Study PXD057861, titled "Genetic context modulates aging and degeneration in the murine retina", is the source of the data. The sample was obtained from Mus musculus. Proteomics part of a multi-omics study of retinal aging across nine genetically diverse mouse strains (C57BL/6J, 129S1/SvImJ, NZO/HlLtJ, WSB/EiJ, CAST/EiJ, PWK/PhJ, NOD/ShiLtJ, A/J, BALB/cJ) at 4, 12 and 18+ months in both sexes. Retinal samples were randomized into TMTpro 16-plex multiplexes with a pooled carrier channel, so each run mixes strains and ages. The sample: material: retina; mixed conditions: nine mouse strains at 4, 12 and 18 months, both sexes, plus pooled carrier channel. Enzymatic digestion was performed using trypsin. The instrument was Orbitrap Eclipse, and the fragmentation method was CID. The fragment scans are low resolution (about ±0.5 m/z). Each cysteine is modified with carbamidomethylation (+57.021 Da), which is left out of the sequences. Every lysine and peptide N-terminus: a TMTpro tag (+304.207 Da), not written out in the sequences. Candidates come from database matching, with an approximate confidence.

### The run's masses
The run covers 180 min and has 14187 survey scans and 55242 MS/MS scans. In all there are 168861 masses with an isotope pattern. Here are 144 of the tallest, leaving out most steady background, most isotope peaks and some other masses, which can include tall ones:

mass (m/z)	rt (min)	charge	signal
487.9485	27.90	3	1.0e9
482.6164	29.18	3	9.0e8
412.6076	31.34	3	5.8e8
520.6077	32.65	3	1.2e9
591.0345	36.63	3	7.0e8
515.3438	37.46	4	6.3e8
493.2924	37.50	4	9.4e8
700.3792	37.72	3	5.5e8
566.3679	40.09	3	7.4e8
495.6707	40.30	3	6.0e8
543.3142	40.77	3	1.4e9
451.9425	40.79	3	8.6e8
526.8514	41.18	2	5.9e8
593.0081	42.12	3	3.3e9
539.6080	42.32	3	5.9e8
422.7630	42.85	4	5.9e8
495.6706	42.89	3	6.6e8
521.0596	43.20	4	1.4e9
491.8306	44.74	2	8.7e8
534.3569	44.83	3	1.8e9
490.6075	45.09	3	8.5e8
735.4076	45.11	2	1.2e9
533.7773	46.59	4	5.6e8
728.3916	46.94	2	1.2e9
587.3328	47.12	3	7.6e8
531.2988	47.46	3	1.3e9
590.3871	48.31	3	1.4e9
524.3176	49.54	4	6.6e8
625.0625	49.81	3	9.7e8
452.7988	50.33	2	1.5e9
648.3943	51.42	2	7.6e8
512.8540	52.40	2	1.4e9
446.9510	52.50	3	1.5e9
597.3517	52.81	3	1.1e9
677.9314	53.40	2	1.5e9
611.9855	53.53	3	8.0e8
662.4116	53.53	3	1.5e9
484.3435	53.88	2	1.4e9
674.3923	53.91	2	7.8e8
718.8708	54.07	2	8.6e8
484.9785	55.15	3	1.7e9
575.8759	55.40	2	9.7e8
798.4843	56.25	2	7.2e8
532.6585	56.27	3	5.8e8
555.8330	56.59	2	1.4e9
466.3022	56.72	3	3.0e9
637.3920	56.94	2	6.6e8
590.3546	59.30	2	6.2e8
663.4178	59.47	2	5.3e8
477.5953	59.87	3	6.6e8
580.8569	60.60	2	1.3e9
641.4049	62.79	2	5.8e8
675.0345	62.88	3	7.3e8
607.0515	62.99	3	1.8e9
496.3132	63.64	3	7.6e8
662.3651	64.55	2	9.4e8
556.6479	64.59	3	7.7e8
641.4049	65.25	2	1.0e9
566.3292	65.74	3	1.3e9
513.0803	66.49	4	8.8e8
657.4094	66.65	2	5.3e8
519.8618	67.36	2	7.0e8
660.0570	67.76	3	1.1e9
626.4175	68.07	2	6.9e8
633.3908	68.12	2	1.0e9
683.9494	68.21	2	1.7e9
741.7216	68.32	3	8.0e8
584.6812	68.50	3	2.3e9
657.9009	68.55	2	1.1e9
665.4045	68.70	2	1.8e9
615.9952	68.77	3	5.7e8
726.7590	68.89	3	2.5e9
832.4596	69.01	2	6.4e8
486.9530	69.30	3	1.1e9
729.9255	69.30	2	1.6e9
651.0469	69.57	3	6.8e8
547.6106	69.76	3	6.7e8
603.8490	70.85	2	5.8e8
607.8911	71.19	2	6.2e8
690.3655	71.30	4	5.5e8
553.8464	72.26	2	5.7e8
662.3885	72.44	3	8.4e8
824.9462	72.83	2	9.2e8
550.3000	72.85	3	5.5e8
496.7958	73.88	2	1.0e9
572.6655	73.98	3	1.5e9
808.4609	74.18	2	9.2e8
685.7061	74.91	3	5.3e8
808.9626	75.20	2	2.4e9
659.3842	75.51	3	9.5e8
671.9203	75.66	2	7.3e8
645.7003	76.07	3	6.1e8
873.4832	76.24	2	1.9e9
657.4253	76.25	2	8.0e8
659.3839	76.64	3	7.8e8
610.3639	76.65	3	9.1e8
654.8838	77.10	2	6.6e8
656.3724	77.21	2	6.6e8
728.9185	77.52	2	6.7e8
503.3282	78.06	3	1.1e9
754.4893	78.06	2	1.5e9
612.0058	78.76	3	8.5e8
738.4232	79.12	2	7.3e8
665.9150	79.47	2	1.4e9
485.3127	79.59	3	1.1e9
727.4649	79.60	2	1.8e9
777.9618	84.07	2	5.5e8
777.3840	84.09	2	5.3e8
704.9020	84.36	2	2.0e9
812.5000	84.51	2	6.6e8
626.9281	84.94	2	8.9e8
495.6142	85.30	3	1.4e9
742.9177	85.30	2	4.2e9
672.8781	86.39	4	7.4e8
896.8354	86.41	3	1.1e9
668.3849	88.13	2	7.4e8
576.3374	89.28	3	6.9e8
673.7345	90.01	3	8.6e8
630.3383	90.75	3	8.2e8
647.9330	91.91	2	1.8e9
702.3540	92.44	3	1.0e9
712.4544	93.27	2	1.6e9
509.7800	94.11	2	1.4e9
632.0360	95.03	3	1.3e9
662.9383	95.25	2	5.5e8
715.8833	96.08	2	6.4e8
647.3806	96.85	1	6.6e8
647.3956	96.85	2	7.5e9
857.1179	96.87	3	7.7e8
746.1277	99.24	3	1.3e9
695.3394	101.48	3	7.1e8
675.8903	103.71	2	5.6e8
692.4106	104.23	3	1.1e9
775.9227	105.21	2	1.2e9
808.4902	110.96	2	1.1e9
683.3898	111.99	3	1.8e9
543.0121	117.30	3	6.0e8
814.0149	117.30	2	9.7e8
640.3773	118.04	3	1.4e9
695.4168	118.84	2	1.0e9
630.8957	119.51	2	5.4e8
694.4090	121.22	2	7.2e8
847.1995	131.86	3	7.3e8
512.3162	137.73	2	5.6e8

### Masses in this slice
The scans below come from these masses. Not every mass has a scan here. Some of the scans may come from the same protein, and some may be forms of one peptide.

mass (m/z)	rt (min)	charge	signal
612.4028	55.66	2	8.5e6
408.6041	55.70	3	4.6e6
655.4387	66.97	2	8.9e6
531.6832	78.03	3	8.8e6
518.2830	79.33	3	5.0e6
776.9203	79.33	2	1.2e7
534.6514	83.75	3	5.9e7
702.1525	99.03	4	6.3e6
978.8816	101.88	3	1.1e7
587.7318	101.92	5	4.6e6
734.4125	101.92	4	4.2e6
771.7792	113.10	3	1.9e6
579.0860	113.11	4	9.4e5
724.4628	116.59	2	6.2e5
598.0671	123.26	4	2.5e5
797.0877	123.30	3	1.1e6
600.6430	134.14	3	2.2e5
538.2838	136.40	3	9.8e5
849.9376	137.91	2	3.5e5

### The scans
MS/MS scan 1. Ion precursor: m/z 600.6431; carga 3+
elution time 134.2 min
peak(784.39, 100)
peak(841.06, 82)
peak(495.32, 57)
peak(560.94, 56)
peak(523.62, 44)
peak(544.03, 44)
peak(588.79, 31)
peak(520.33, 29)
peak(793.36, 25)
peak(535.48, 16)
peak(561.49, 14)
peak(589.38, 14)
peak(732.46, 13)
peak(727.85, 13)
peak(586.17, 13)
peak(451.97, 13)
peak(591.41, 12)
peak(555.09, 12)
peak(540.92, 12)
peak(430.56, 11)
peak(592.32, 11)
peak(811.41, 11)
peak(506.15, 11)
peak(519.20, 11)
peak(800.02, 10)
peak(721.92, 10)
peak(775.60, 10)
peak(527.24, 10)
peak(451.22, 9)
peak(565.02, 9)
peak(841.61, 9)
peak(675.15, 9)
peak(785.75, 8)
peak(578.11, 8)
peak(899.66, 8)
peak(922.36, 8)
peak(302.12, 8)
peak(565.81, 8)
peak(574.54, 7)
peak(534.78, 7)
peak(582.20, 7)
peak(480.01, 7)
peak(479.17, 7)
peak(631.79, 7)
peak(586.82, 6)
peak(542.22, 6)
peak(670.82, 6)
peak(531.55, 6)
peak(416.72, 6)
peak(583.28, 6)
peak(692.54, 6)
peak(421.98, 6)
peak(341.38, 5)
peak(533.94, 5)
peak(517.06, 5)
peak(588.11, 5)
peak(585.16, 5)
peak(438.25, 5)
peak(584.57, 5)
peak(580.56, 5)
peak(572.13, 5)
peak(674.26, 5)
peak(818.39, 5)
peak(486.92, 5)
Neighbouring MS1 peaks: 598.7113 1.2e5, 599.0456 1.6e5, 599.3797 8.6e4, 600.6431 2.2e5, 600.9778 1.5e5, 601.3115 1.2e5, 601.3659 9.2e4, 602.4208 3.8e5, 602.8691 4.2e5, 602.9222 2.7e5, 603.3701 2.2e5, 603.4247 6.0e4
Match: AGSPDQEGFFNLLT
Confidence: about even, 60%
Other possibilities: none
From: Purkinje cell protein 2 (Pcp2, P12660), if the peptide is right
Fragment assignments:
| m/z | ion |
|---|---|
| 784.39 | b12 2+ |
| 841.06 | b13 2+ |
| 495.32 | b7 2+ |
| 523.62 | b8 2+ |
| 520.33 | b3 |
| 589.38 | y5-H2O or a4 |
| 732.46 | b5 |
| 727.85 | b11 2+ |
| 811.41 | y7 |
| 775.60 | b12-H2O 2+ |
| 670.82 | b10 2+ |

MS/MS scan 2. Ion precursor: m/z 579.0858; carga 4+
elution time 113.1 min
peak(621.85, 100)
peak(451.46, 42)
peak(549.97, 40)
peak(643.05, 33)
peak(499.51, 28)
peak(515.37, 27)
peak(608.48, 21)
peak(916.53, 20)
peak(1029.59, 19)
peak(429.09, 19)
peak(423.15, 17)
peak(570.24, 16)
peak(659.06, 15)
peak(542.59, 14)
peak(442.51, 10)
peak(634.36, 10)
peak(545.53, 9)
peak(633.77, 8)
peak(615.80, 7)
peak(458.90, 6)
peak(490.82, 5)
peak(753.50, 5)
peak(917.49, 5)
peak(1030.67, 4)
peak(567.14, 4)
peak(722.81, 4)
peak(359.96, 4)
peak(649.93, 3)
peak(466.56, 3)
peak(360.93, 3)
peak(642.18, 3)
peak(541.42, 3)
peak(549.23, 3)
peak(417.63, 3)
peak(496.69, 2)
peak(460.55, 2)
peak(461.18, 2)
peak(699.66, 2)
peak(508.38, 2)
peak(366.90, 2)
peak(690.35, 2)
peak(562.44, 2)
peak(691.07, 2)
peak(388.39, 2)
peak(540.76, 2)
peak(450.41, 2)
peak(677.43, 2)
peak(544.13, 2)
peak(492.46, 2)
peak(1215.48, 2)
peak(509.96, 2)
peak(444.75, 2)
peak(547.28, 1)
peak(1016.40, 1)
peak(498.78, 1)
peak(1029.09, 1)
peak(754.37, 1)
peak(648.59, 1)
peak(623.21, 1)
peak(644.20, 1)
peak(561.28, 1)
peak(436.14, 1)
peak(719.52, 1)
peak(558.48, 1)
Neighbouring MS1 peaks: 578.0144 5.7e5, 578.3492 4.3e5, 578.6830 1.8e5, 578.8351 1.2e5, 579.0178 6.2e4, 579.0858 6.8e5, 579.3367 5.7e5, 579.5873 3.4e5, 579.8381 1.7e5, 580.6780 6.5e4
Match: WFDYLWTNKK
Confidence: almost certain, 99%
Other possibilities: none
From: Cyclic nucleotide-gated channel alpha-1 (Cnga1, P29974) (or a close relative)
Fragment assignments:
| m/z | ion |
|---|---|
| 451.46 | y1 |
| 549.97 | y4 2+ |
| 643.05 | y5 2+ |
| 499.51 | y3 2+ |
| 515.37 | b5 2+ |
| 608.48 | b6 2+ or y9 3+ |
| 916.53 | b4 |
| 1029.59 | b5 |
| 429.09 | y5 3+ |
| 659.06 | b7 2+ |
| 442.51 | y2 2+ |
| 634.36 | y5-NH3 2+ or y5-H2O 2+ |
| 753.50 | b3 |
| 917.49 | b4 iso1 |
| 1030.67 | b5 iso1 |
| 649.93 | b7-H2O 2+ |
| 699.66 | y6 2+ |
| 754.37 | b3 iso1 |

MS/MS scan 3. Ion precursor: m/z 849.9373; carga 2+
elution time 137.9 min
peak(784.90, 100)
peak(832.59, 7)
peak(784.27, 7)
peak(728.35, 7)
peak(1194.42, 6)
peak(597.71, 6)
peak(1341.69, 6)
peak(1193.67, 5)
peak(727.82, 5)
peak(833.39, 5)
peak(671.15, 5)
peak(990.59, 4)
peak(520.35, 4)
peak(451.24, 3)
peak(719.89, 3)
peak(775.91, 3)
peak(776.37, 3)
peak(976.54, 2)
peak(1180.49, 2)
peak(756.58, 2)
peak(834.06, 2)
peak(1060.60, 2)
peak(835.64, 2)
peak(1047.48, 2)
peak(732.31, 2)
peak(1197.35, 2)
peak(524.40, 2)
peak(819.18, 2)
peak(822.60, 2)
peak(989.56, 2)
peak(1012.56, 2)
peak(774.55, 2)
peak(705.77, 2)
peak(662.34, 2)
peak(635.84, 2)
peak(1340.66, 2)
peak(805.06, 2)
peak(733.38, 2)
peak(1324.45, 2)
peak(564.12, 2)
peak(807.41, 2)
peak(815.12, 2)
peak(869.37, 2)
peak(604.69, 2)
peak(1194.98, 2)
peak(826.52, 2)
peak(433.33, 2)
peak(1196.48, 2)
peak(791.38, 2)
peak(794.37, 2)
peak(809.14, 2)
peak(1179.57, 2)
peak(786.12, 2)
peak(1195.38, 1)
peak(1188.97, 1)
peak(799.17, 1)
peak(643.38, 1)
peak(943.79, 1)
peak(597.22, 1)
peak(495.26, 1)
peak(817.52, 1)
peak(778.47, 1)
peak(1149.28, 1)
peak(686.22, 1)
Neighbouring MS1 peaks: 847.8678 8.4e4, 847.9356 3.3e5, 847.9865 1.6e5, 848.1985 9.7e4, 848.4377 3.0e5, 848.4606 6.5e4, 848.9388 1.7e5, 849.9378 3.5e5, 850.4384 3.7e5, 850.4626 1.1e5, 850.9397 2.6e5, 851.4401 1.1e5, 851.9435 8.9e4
Match: AGSPDQEGFFNLL
Confidence: highly likely, 90%
Other possibilities: none
From: Purkinje cell protein 2 (Pcp2, P12660)
Fragment assignments:
| m/z | ion |
|---|---|
| 1193.67 | b9 |
| 520.35 | b3 |
| 732.31 | b5 |
| 989.56 | b7 |

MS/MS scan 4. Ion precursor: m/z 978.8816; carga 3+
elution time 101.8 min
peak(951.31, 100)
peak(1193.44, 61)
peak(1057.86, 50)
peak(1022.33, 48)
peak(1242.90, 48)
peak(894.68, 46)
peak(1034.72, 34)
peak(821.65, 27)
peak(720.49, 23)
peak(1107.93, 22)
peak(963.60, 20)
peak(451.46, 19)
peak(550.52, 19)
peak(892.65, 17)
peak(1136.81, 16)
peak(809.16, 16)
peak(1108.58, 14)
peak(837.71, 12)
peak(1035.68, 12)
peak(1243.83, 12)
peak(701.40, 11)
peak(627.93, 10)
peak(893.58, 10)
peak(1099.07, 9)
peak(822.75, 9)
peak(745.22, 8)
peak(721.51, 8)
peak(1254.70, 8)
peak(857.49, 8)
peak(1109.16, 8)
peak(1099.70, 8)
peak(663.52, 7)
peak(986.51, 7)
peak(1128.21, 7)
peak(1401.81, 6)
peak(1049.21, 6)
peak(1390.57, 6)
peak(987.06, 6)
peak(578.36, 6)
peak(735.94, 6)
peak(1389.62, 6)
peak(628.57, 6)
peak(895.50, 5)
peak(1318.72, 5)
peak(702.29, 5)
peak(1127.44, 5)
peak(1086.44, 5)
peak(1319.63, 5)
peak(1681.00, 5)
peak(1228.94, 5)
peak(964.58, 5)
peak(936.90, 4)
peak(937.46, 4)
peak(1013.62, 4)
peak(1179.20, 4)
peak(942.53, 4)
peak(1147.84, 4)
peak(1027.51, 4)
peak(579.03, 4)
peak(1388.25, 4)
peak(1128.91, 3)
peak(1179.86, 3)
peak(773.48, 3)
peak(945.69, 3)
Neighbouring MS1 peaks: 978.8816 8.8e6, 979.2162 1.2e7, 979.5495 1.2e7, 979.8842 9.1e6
Match: EQASHLGGAVFSGAGNIAAATGLVK
Confidence: almost certain, 99%
Other possibilities: none
From: Beta-synuclein (Sncb, Q91ZZ3)
Fragment assignments:
| m/z | ion |
|---|---|
| 951.31 | b17 2+ |
| 1193.44 | b23 2+ |
| 1057.86 | b20 2+ |
| 1022.33 | b19 2+ |
| 1242.90 | b24 2+ |
| 894.68 | b16 2+ |
| 1034.72 | y8 |
| 821.65 | y5 |
| 720.49 | b4 or y4 |
| 1107.93 | b21 2+ or y21 2+ |
| 963.60 | y7 |
| 451.46 | y1 |
| 550.52 | y2 |
| 892.65 | y6 |
| 1136.81 | b22 2+ |
| 809.16 | b14 2+ |
| 837.71 | b15 2+ |
| 1035.68 | y8 iso1 |
| 701.40 | b11 2+ |
| 627.93 | b10 2+ |
| 893.58 | y6 iso1 |
| 1099.07 | b21-H2O 2+ or y21-H2O 2+ |
| 822.75 | y5 iso1 |
| 745.22 | b12 2+ |
| 1254.70 | b10 |
| 857.49 | b5 |
| 663.52 | y3 |
| 986.51 | b18 2+ |
| 1401.81 | b11 |
| 578.36 | b9 2+ |
| 735.94 | b12-H2O 2+ |
| 1681.00 | y15 |
| 964.58 | y7 iso1 |
| 1147.84 | y9 |
| 1027.51 | b7 |
| 773.48 | b13 2+ |

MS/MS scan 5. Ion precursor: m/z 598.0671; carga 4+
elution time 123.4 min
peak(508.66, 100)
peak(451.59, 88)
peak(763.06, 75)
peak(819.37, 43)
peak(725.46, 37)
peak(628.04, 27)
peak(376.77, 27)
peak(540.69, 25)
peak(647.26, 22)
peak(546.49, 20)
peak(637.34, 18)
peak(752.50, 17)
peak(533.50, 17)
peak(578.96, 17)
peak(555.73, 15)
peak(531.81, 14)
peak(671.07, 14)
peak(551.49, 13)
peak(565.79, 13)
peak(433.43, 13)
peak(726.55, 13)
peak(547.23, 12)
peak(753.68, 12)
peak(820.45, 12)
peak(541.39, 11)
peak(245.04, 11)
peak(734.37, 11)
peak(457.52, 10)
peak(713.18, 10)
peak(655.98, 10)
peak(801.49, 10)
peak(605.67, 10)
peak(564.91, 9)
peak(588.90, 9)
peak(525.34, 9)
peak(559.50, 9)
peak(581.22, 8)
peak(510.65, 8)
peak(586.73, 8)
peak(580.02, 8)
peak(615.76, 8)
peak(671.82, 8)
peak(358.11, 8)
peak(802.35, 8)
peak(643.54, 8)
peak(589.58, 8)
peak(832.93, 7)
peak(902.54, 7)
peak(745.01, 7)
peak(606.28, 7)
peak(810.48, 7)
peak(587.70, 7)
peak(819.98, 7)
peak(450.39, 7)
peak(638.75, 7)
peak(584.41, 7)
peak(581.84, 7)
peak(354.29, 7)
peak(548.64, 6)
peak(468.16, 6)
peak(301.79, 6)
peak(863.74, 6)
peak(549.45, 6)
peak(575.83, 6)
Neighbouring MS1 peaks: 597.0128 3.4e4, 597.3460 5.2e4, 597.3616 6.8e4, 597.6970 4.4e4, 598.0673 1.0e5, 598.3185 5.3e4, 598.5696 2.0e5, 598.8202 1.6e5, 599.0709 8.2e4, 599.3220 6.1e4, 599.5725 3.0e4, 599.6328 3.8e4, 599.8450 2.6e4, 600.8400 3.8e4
Match: FVSSPEEVMDVIDEGK
Confidence: almost certain, 99%
Other possibilities: none
From: Kinesin heavy chain isoform 5C (Kif5c, P28738)
Fragment assignments:
| m/z | ion |
|---|---|
| 508.66 | y2 |
| 451.59 | y1 |
| 763.06 | b11 2+ |
| 819.37 | b12 2+ |
| 725.46 | b4 |
| 376.77 | y4 2+ |
| 637.34 | y3 |
| 752.50 | y4 |
| 533.50 | b2-H2O |
| 551.49 | b2 |
| 433.43 | y1-H2O or y5 2+ |
| 726.55 | b4 iso1 |
| 832.93 | y12 2+ |

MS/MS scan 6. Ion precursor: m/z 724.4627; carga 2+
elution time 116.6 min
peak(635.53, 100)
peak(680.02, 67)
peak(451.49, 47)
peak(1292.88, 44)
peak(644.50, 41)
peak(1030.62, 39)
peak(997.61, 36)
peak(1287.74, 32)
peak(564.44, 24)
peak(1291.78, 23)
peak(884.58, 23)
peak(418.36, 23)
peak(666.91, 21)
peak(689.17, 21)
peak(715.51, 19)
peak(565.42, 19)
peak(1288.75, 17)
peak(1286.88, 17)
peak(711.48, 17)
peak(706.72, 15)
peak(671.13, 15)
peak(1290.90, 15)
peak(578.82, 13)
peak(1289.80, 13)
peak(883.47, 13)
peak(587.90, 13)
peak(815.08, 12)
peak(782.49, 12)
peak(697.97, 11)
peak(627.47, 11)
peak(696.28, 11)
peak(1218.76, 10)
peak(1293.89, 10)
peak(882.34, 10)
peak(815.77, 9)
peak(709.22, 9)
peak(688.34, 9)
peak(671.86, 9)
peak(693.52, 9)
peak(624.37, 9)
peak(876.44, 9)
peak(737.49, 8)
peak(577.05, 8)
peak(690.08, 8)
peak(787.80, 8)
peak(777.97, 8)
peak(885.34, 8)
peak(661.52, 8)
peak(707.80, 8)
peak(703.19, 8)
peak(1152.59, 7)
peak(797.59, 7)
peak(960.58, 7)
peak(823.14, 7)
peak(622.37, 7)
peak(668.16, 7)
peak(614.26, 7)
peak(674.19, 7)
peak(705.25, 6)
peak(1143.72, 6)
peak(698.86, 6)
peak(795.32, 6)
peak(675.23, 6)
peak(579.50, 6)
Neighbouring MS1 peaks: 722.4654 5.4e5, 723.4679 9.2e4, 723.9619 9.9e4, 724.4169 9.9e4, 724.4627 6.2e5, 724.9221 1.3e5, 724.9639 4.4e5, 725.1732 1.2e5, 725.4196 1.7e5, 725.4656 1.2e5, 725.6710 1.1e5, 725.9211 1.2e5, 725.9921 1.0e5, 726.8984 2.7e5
Match: LFTAFIK
Confidence: almost certain, 99%
Other possibilities: none
From: Double-stranded RNA-specific editase 1 (Adarb1, Q91ZS8)
Fragment assignments:
| m/z | ion |
|---|---|
| 451.49 | y1 |
| 1030.62 | y6 |
| 997.61 | b6 |
| 564.44 | y2 |
| 884.58 | b5 |
| 418.36 | b1 |
| 715.51 | precursor-H2O 2+ |
| 565.42 | b2 |
| 711.48 | y3 |
| 883.47 | y5 |
| 782.49 | y4 |
| 693.52 | y3-H2O |
| 737.49 | b4 |

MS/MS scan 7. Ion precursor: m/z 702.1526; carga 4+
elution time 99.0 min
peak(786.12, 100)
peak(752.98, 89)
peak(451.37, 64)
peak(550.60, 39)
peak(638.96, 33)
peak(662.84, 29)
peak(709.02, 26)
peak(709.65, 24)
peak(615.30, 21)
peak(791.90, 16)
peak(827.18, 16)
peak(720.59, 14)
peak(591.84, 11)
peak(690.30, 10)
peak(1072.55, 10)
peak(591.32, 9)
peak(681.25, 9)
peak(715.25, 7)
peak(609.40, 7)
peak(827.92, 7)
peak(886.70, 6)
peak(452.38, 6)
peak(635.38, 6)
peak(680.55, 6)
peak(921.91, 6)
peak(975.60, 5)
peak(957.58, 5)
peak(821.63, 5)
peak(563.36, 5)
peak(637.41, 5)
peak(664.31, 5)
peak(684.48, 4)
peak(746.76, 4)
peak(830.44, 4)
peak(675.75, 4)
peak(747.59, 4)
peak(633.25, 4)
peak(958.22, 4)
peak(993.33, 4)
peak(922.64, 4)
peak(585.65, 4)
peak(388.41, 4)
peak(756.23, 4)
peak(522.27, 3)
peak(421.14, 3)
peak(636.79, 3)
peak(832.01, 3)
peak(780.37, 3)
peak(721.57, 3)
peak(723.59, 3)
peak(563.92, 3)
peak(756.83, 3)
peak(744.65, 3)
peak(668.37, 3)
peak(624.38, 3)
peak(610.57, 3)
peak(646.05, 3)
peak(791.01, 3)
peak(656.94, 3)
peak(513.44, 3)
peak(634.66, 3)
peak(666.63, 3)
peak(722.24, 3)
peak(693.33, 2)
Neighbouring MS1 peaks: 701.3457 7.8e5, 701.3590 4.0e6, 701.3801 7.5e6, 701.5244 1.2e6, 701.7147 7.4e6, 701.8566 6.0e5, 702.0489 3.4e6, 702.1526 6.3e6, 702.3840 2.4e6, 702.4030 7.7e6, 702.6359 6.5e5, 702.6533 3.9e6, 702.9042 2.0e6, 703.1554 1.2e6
Relative to scan 4, the neutral mass is about 129.04 Da lighter. Recurring here: scan 4's y1, y2 and y5. Shifted by that mass, divided by the ion's charge: scan 4's b13 2+ to 709.02 (b12 2+ here), b22 2+ to 1072.55 (b21 2+ here).
Match: QASHLGGAVFSGAGNIAAATGLVK
Confidence: almost certain, 99%
Other possibilities: none
From: Beta-synuclein (Sncb, Q91ZZ3)
Fragment assignments:
| m/z | ion |
|---|---|
| 451.37 | y1 |
| 550.60 | y2 |
| 709.02 | b12 2+ |
| 791.90 | y23 3+ |
| 720.59 | y4 |
| 1072.55 | b21 2+ |
| 591.32 | b3 |
| 452.38 | y1 iso1 |
| 821.63 | y5 |
| 721.57 | y4 iso1 |

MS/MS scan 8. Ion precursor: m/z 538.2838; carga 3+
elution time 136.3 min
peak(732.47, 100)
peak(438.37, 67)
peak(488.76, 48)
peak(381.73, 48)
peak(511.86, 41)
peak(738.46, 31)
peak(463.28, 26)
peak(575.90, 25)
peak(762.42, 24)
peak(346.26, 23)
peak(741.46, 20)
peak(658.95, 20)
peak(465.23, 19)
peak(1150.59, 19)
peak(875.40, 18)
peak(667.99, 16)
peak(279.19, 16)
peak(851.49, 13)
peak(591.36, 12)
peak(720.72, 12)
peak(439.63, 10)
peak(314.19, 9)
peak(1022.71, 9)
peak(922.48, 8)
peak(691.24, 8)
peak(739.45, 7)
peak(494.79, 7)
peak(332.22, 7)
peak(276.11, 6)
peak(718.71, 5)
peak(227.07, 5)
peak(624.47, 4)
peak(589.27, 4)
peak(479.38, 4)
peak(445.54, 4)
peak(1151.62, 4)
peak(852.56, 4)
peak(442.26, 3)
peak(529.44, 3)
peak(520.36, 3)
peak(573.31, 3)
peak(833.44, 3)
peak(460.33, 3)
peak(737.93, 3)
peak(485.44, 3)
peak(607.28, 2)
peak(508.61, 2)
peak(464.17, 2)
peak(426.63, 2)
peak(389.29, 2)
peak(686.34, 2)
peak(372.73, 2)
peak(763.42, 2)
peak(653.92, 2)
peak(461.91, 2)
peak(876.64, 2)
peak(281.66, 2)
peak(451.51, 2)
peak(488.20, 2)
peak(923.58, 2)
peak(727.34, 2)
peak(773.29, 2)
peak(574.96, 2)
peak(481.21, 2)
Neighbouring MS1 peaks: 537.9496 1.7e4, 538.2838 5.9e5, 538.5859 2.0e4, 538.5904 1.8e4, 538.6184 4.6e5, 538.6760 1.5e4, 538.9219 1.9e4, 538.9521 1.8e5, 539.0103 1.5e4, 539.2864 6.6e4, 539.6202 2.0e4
Match: CPEALFQPSFL
Confidence: more likely than not, 80%
Other possibilities: CPEAIFQPSFL (less likely, 20%)
Mass alone cannot separate the I and L versions.
From: Actin, cytoplasmic 2 (Actg1, P63260) (or a close relative)
Fragment assignments under the best match:
| m/z | ion |
|---|---|
| 732.47 | b10-H2O 2+ |
| 438.37 | b5 2+ |
| 381.73 | b4 2+ |
| 511.86 | b6 2+ |
| 738.46 | y6 |
| 463.28 | y4 |
| 575.90 | b7 2+ |
| 762.42 | b4 |
| 346.26 | b3 2+ |
| 741.46 | b10 2+ |
| 658.95 | b9-H2O 2+ |
| 465.23 | b1 |
| 1150.59 | b7 |
| 875.40 | b5 |
| 667.99 | b9 2+ |
| 279.19 | y2 |
| 851.49 | y7 |
| 591.36 | y5 |
| 922.48 | y8 |
| 691.24 | b3 |
| 739.45 | y6 iso1 |
| 624.47 | b8 2+ |
| 1151.62 | b7 iso1 |
| 852.56 | y7 iso1 |
| 573.31 | y5-H2O |
| 833.44 | y7-H2O |
| 464.17 | y4 iso1 |
| 763.42 | b4 iso1 |
| 923.58 | y8 iso1 |

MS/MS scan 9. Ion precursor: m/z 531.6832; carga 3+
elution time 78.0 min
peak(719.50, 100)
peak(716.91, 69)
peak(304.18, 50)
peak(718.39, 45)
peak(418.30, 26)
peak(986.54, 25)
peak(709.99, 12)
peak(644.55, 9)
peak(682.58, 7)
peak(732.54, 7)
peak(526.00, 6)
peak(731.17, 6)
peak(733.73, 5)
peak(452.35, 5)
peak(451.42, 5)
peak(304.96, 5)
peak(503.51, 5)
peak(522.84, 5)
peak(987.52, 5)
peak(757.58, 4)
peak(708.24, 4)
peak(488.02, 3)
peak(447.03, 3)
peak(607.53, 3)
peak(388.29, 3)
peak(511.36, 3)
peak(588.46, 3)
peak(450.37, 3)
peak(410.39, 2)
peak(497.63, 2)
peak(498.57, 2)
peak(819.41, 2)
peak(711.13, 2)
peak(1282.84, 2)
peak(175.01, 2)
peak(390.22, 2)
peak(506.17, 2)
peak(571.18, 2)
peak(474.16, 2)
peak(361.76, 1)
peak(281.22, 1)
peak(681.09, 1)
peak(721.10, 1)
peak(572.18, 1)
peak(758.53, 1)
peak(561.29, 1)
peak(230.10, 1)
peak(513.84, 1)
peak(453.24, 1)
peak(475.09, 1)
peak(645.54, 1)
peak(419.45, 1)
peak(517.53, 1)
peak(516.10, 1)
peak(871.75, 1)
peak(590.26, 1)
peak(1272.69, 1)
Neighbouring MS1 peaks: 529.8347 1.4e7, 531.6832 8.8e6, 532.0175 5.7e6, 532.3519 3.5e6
Match: LLLLNDKR
Confidence: almost certain, 99%
Other possibilities: none
From: Kinesin heavy chain isoform 5C (Kif5c, P28738)
Fragment assignments:
| m/z | ion |
|---|---|
| 304.18 | y2 2+ |
| 418.30 | b1 |
| 986.54 | b6 |
| 709.99 | b7 2+ |
| 644.55 | b3 |
| 526.00 | precursor-H2O 3+ |
| 503.51 | a2 |
| 522.84 | y6-H2O 2+ |
| 987.52 | b6 iso1 |
| 757.58 | b4 |
| 607.53 | y2 |
| 588.46 | y7 2+ |
| 758.53 | b4 iso1 |
| 645.54 | b3 iso1 |
| 419.45 | b1 iso1 |

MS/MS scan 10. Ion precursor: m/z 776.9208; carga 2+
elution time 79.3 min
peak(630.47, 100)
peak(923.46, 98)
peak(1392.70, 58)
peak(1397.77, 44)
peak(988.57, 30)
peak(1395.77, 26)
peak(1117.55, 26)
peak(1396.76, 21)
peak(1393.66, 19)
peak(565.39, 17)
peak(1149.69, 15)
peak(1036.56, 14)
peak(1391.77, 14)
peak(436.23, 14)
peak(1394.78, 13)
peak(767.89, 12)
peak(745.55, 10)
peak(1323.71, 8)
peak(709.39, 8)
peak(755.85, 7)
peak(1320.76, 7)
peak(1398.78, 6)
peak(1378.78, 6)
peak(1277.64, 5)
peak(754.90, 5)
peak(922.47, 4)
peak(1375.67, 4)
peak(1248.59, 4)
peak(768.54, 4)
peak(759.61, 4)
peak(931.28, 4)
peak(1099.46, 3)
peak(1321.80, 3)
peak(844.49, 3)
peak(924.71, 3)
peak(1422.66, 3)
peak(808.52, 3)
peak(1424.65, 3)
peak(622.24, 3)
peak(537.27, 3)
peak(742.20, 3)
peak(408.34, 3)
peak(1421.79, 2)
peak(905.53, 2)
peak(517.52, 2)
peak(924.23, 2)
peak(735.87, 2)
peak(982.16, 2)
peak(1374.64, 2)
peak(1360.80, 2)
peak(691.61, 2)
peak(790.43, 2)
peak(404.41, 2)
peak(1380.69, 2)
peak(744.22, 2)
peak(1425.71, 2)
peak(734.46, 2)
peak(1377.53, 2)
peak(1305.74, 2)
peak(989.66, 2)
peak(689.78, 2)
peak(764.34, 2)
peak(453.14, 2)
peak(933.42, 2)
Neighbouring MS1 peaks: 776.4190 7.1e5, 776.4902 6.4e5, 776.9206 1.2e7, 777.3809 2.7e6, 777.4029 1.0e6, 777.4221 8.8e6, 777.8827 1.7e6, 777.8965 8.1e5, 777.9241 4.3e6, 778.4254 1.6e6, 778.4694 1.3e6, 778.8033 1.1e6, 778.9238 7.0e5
Match: MEGSVDLLQTR
Confidence: almost certain, 99%
Other possibilities: none
From: Cyclic nucleotide-gated channel alpha-1 (Cnga1, P29974)
Fragment assignments:
| m/z | ion |
|---|---|
| 630.47 | y5 |
| 923.46 | b6 |
| 988.57 | y9 |
| 1117.55 | y10 |
| 565.39 | b2 |
| 1149.69 | b8 |
| 1036.56 | b7 |
| 436.23 | b1 |
| 767.89 | precursor-H2O 2+ |
| 745.55 | y6 |
| 709.39 | b4 |
| 1378.78 | b10 |
| 1277.64 | b9 |
| 844.49 | y7 |
| 808.52 | b5 |
| 622.24 | b3 |
| 537.27 | a2 |
| 408.34 | a1 |
| 905.53 | b6-H2O |
| 1360.80 | b10-H2O |
| 790.43 | b5-H2O |
| 989.66 | y9 iso1 |

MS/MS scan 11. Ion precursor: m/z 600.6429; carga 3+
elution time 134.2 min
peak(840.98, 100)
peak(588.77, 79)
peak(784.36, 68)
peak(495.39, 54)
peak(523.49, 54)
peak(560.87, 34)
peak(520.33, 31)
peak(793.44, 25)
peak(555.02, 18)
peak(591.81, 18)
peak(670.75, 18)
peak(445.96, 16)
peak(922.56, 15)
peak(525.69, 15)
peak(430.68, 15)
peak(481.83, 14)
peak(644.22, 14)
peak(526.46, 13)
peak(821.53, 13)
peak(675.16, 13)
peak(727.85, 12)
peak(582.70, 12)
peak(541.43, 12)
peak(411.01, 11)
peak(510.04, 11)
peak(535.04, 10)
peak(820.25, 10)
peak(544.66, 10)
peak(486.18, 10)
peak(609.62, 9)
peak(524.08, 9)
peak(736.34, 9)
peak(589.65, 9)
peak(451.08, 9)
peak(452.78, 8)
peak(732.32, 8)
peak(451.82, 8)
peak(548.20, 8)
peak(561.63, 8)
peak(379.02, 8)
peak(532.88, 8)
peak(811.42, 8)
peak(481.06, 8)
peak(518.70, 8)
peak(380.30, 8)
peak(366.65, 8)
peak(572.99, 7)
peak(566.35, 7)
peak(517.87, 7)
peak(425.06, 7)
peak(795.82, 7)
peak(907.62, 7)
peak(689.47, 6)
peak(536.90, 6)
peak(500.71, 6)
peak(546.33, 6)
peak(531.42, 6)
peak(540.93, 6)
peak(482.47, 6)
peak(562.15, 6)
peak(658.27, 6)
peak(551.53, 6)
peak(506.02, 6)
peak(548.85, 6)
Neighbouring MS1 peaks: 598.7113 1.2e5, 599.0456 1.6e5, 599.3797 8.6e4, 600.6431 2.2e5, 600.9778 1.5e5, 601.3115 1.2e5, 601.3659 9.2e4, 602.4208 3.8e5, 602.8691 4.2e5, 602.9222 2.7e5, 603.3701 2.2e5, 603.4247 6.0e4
Match: AGSPDQEGFFNLLT
Confidence: about even, 60%
Other possibilities: none
From: Purkinje cell protein 2 (Pcp2, P12660), if the peptide is right
Fragment assignments:
| m/z | ion |
|---|---|
| 840.98 | b13 2+ |
| 784.36 | b12 2+ |
| 495.39 | b7 2+ |
| 520.33 | b3 |
| 670.75 | b10 2+ |
| 727.85 | b11 2+ |
| 524.08 | b8 2+ |
| 736.34 | y6-H2O |
| 732.32 | b5 |
| 811.42 | y7 |

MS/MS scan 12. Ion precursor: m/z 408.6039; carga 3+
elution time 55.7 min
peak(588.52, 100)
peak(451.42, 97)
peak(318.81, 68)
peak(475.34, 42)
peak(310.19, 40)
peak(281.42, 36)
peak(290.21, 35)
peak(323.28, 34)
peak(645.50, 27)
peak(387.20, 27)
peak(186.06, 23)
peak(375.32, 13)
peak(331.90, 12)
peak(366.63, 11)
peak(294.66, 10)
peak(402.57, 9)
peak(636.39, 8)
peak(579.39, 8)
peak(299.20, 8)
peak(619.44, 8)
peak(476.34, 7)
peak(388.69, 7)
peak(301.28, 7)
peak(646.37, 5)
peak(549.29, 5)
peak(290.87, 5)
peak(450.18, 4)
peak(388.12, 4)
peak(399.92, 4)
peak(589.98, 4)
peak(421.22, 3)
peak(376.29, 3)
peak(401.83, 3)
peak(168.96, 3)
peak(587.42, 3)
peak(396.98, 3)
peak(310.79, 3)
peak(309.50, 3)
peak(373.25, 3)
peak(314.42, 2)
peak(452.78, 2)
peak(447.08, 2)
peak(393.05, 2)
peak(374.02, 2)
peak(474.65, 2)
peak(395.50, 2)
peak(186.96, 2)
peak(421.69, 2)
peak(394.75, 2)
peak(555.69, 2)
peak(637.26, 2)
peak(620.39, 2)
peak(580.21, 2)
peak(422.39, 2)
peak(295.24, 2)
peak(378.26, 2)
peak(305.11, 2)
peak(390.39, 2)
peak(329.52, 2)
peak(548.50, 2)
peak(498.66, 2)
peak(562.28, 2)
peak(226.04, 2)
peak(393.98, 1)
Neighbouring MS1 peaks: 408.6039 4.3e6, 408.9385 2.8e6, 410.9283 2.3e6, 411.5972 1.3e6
Match: GLLGAGK
Confidence: highly likely, 90%
Other possibilities: none
From: Alpha-mannosidase 2C1 (Man2c1, Q91W89)
Fragment assignments:
| m/z | ion |
|---|---|
| 588.52 | b3 |
| 451.42 | y1 |
| 318.81 | y4 2+ |
| 475.34 | b2 |
| 290.21 | y3 2+ |
| 323.28 | b4 2+ |
| 645.50 | b4 |
| 387.20 | b6 2+ |
| 375.32 | y5 2+ |
| 402.57 | precursor-H2O 3+ |
| 636.39 | y4 |
| 579.39 | y3 |
| 476.34 | b2 iso1 |
| 646.37 | b4 iso1 |
| 637.26 | y4 iso1 |
| 580.21 | y3 iso1 |

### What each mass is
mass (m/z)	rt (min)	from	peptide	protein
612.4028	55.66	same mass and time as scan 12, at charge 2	GLLGAGK	Man2c1
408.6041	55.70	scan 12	GLLGAGK	Man2c1
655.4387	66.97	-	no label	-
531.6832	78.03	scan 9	LLLLNDKR	Kif5c
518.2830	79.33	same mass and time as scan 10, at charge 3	MEGSVDLLQTR	Cnga1
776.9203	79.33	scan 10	MEGSVDLLQTR	Cnga1
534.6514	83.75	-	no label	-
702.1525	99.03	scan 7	QASHLGGAVFSGAGNIAAATGLVK	Sncb
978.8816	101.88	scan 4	EQASHLGGAVFSGAGNIAAATGLVK	Sncb
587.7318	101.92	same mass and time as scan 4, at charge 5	EQASHLGGAVFSGAGNIAAATGLVK	Sncb
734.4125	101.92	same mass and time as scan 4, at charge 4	EQASHLGGAVFSGAGNIAAATGLVK	Sncb
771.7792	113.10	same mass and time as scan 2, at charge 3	WFDYLWTNKK	Cnga1 (or a close relative)
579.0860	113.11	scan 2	WFDYLWTNKK	Cnga1 (or a close relative)
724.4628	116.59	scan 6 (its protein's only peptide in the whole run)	LFTAFIK	Adarb1 (rests on one peptide)
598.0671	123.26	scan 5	FVSSPEEVMDVIDEGK	Kif5c
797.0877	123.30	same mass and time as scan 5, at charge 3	FVSSPEEVMDVIDEGK	Kif5c
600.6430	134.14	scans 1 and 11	AGSPDQEGFFNLLT (uncertain)	Pcp2, if the peptide is right
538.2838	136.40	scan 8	CPEALFQPSFL (I or L uncertain)	Actg1 (or a close relative)
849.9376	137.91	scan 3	AGSPDQEGFFNLL	Pcp2

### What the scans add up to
- Scans 2 and 10: 2 peptides of Cyclic nucleotide-gated channel alpha-1 (Cnga1, P29974). These scans cover residues 429-438 and 622-632 of its 684 residues. 1 of the peptides could also come from a close relative.
- Scans 4 and 7: 2 peptides of Beta-synuclein (Sncb, Q91ZZ3). These scans cover residues 60-84 of its 133 residues.
- Scans 5 and 9: 2 peptides of Kinesin heavy chain isoform 5C (Kif5c, P28738). These scans cover residues 173-188 and 769-776 of its 956 residues.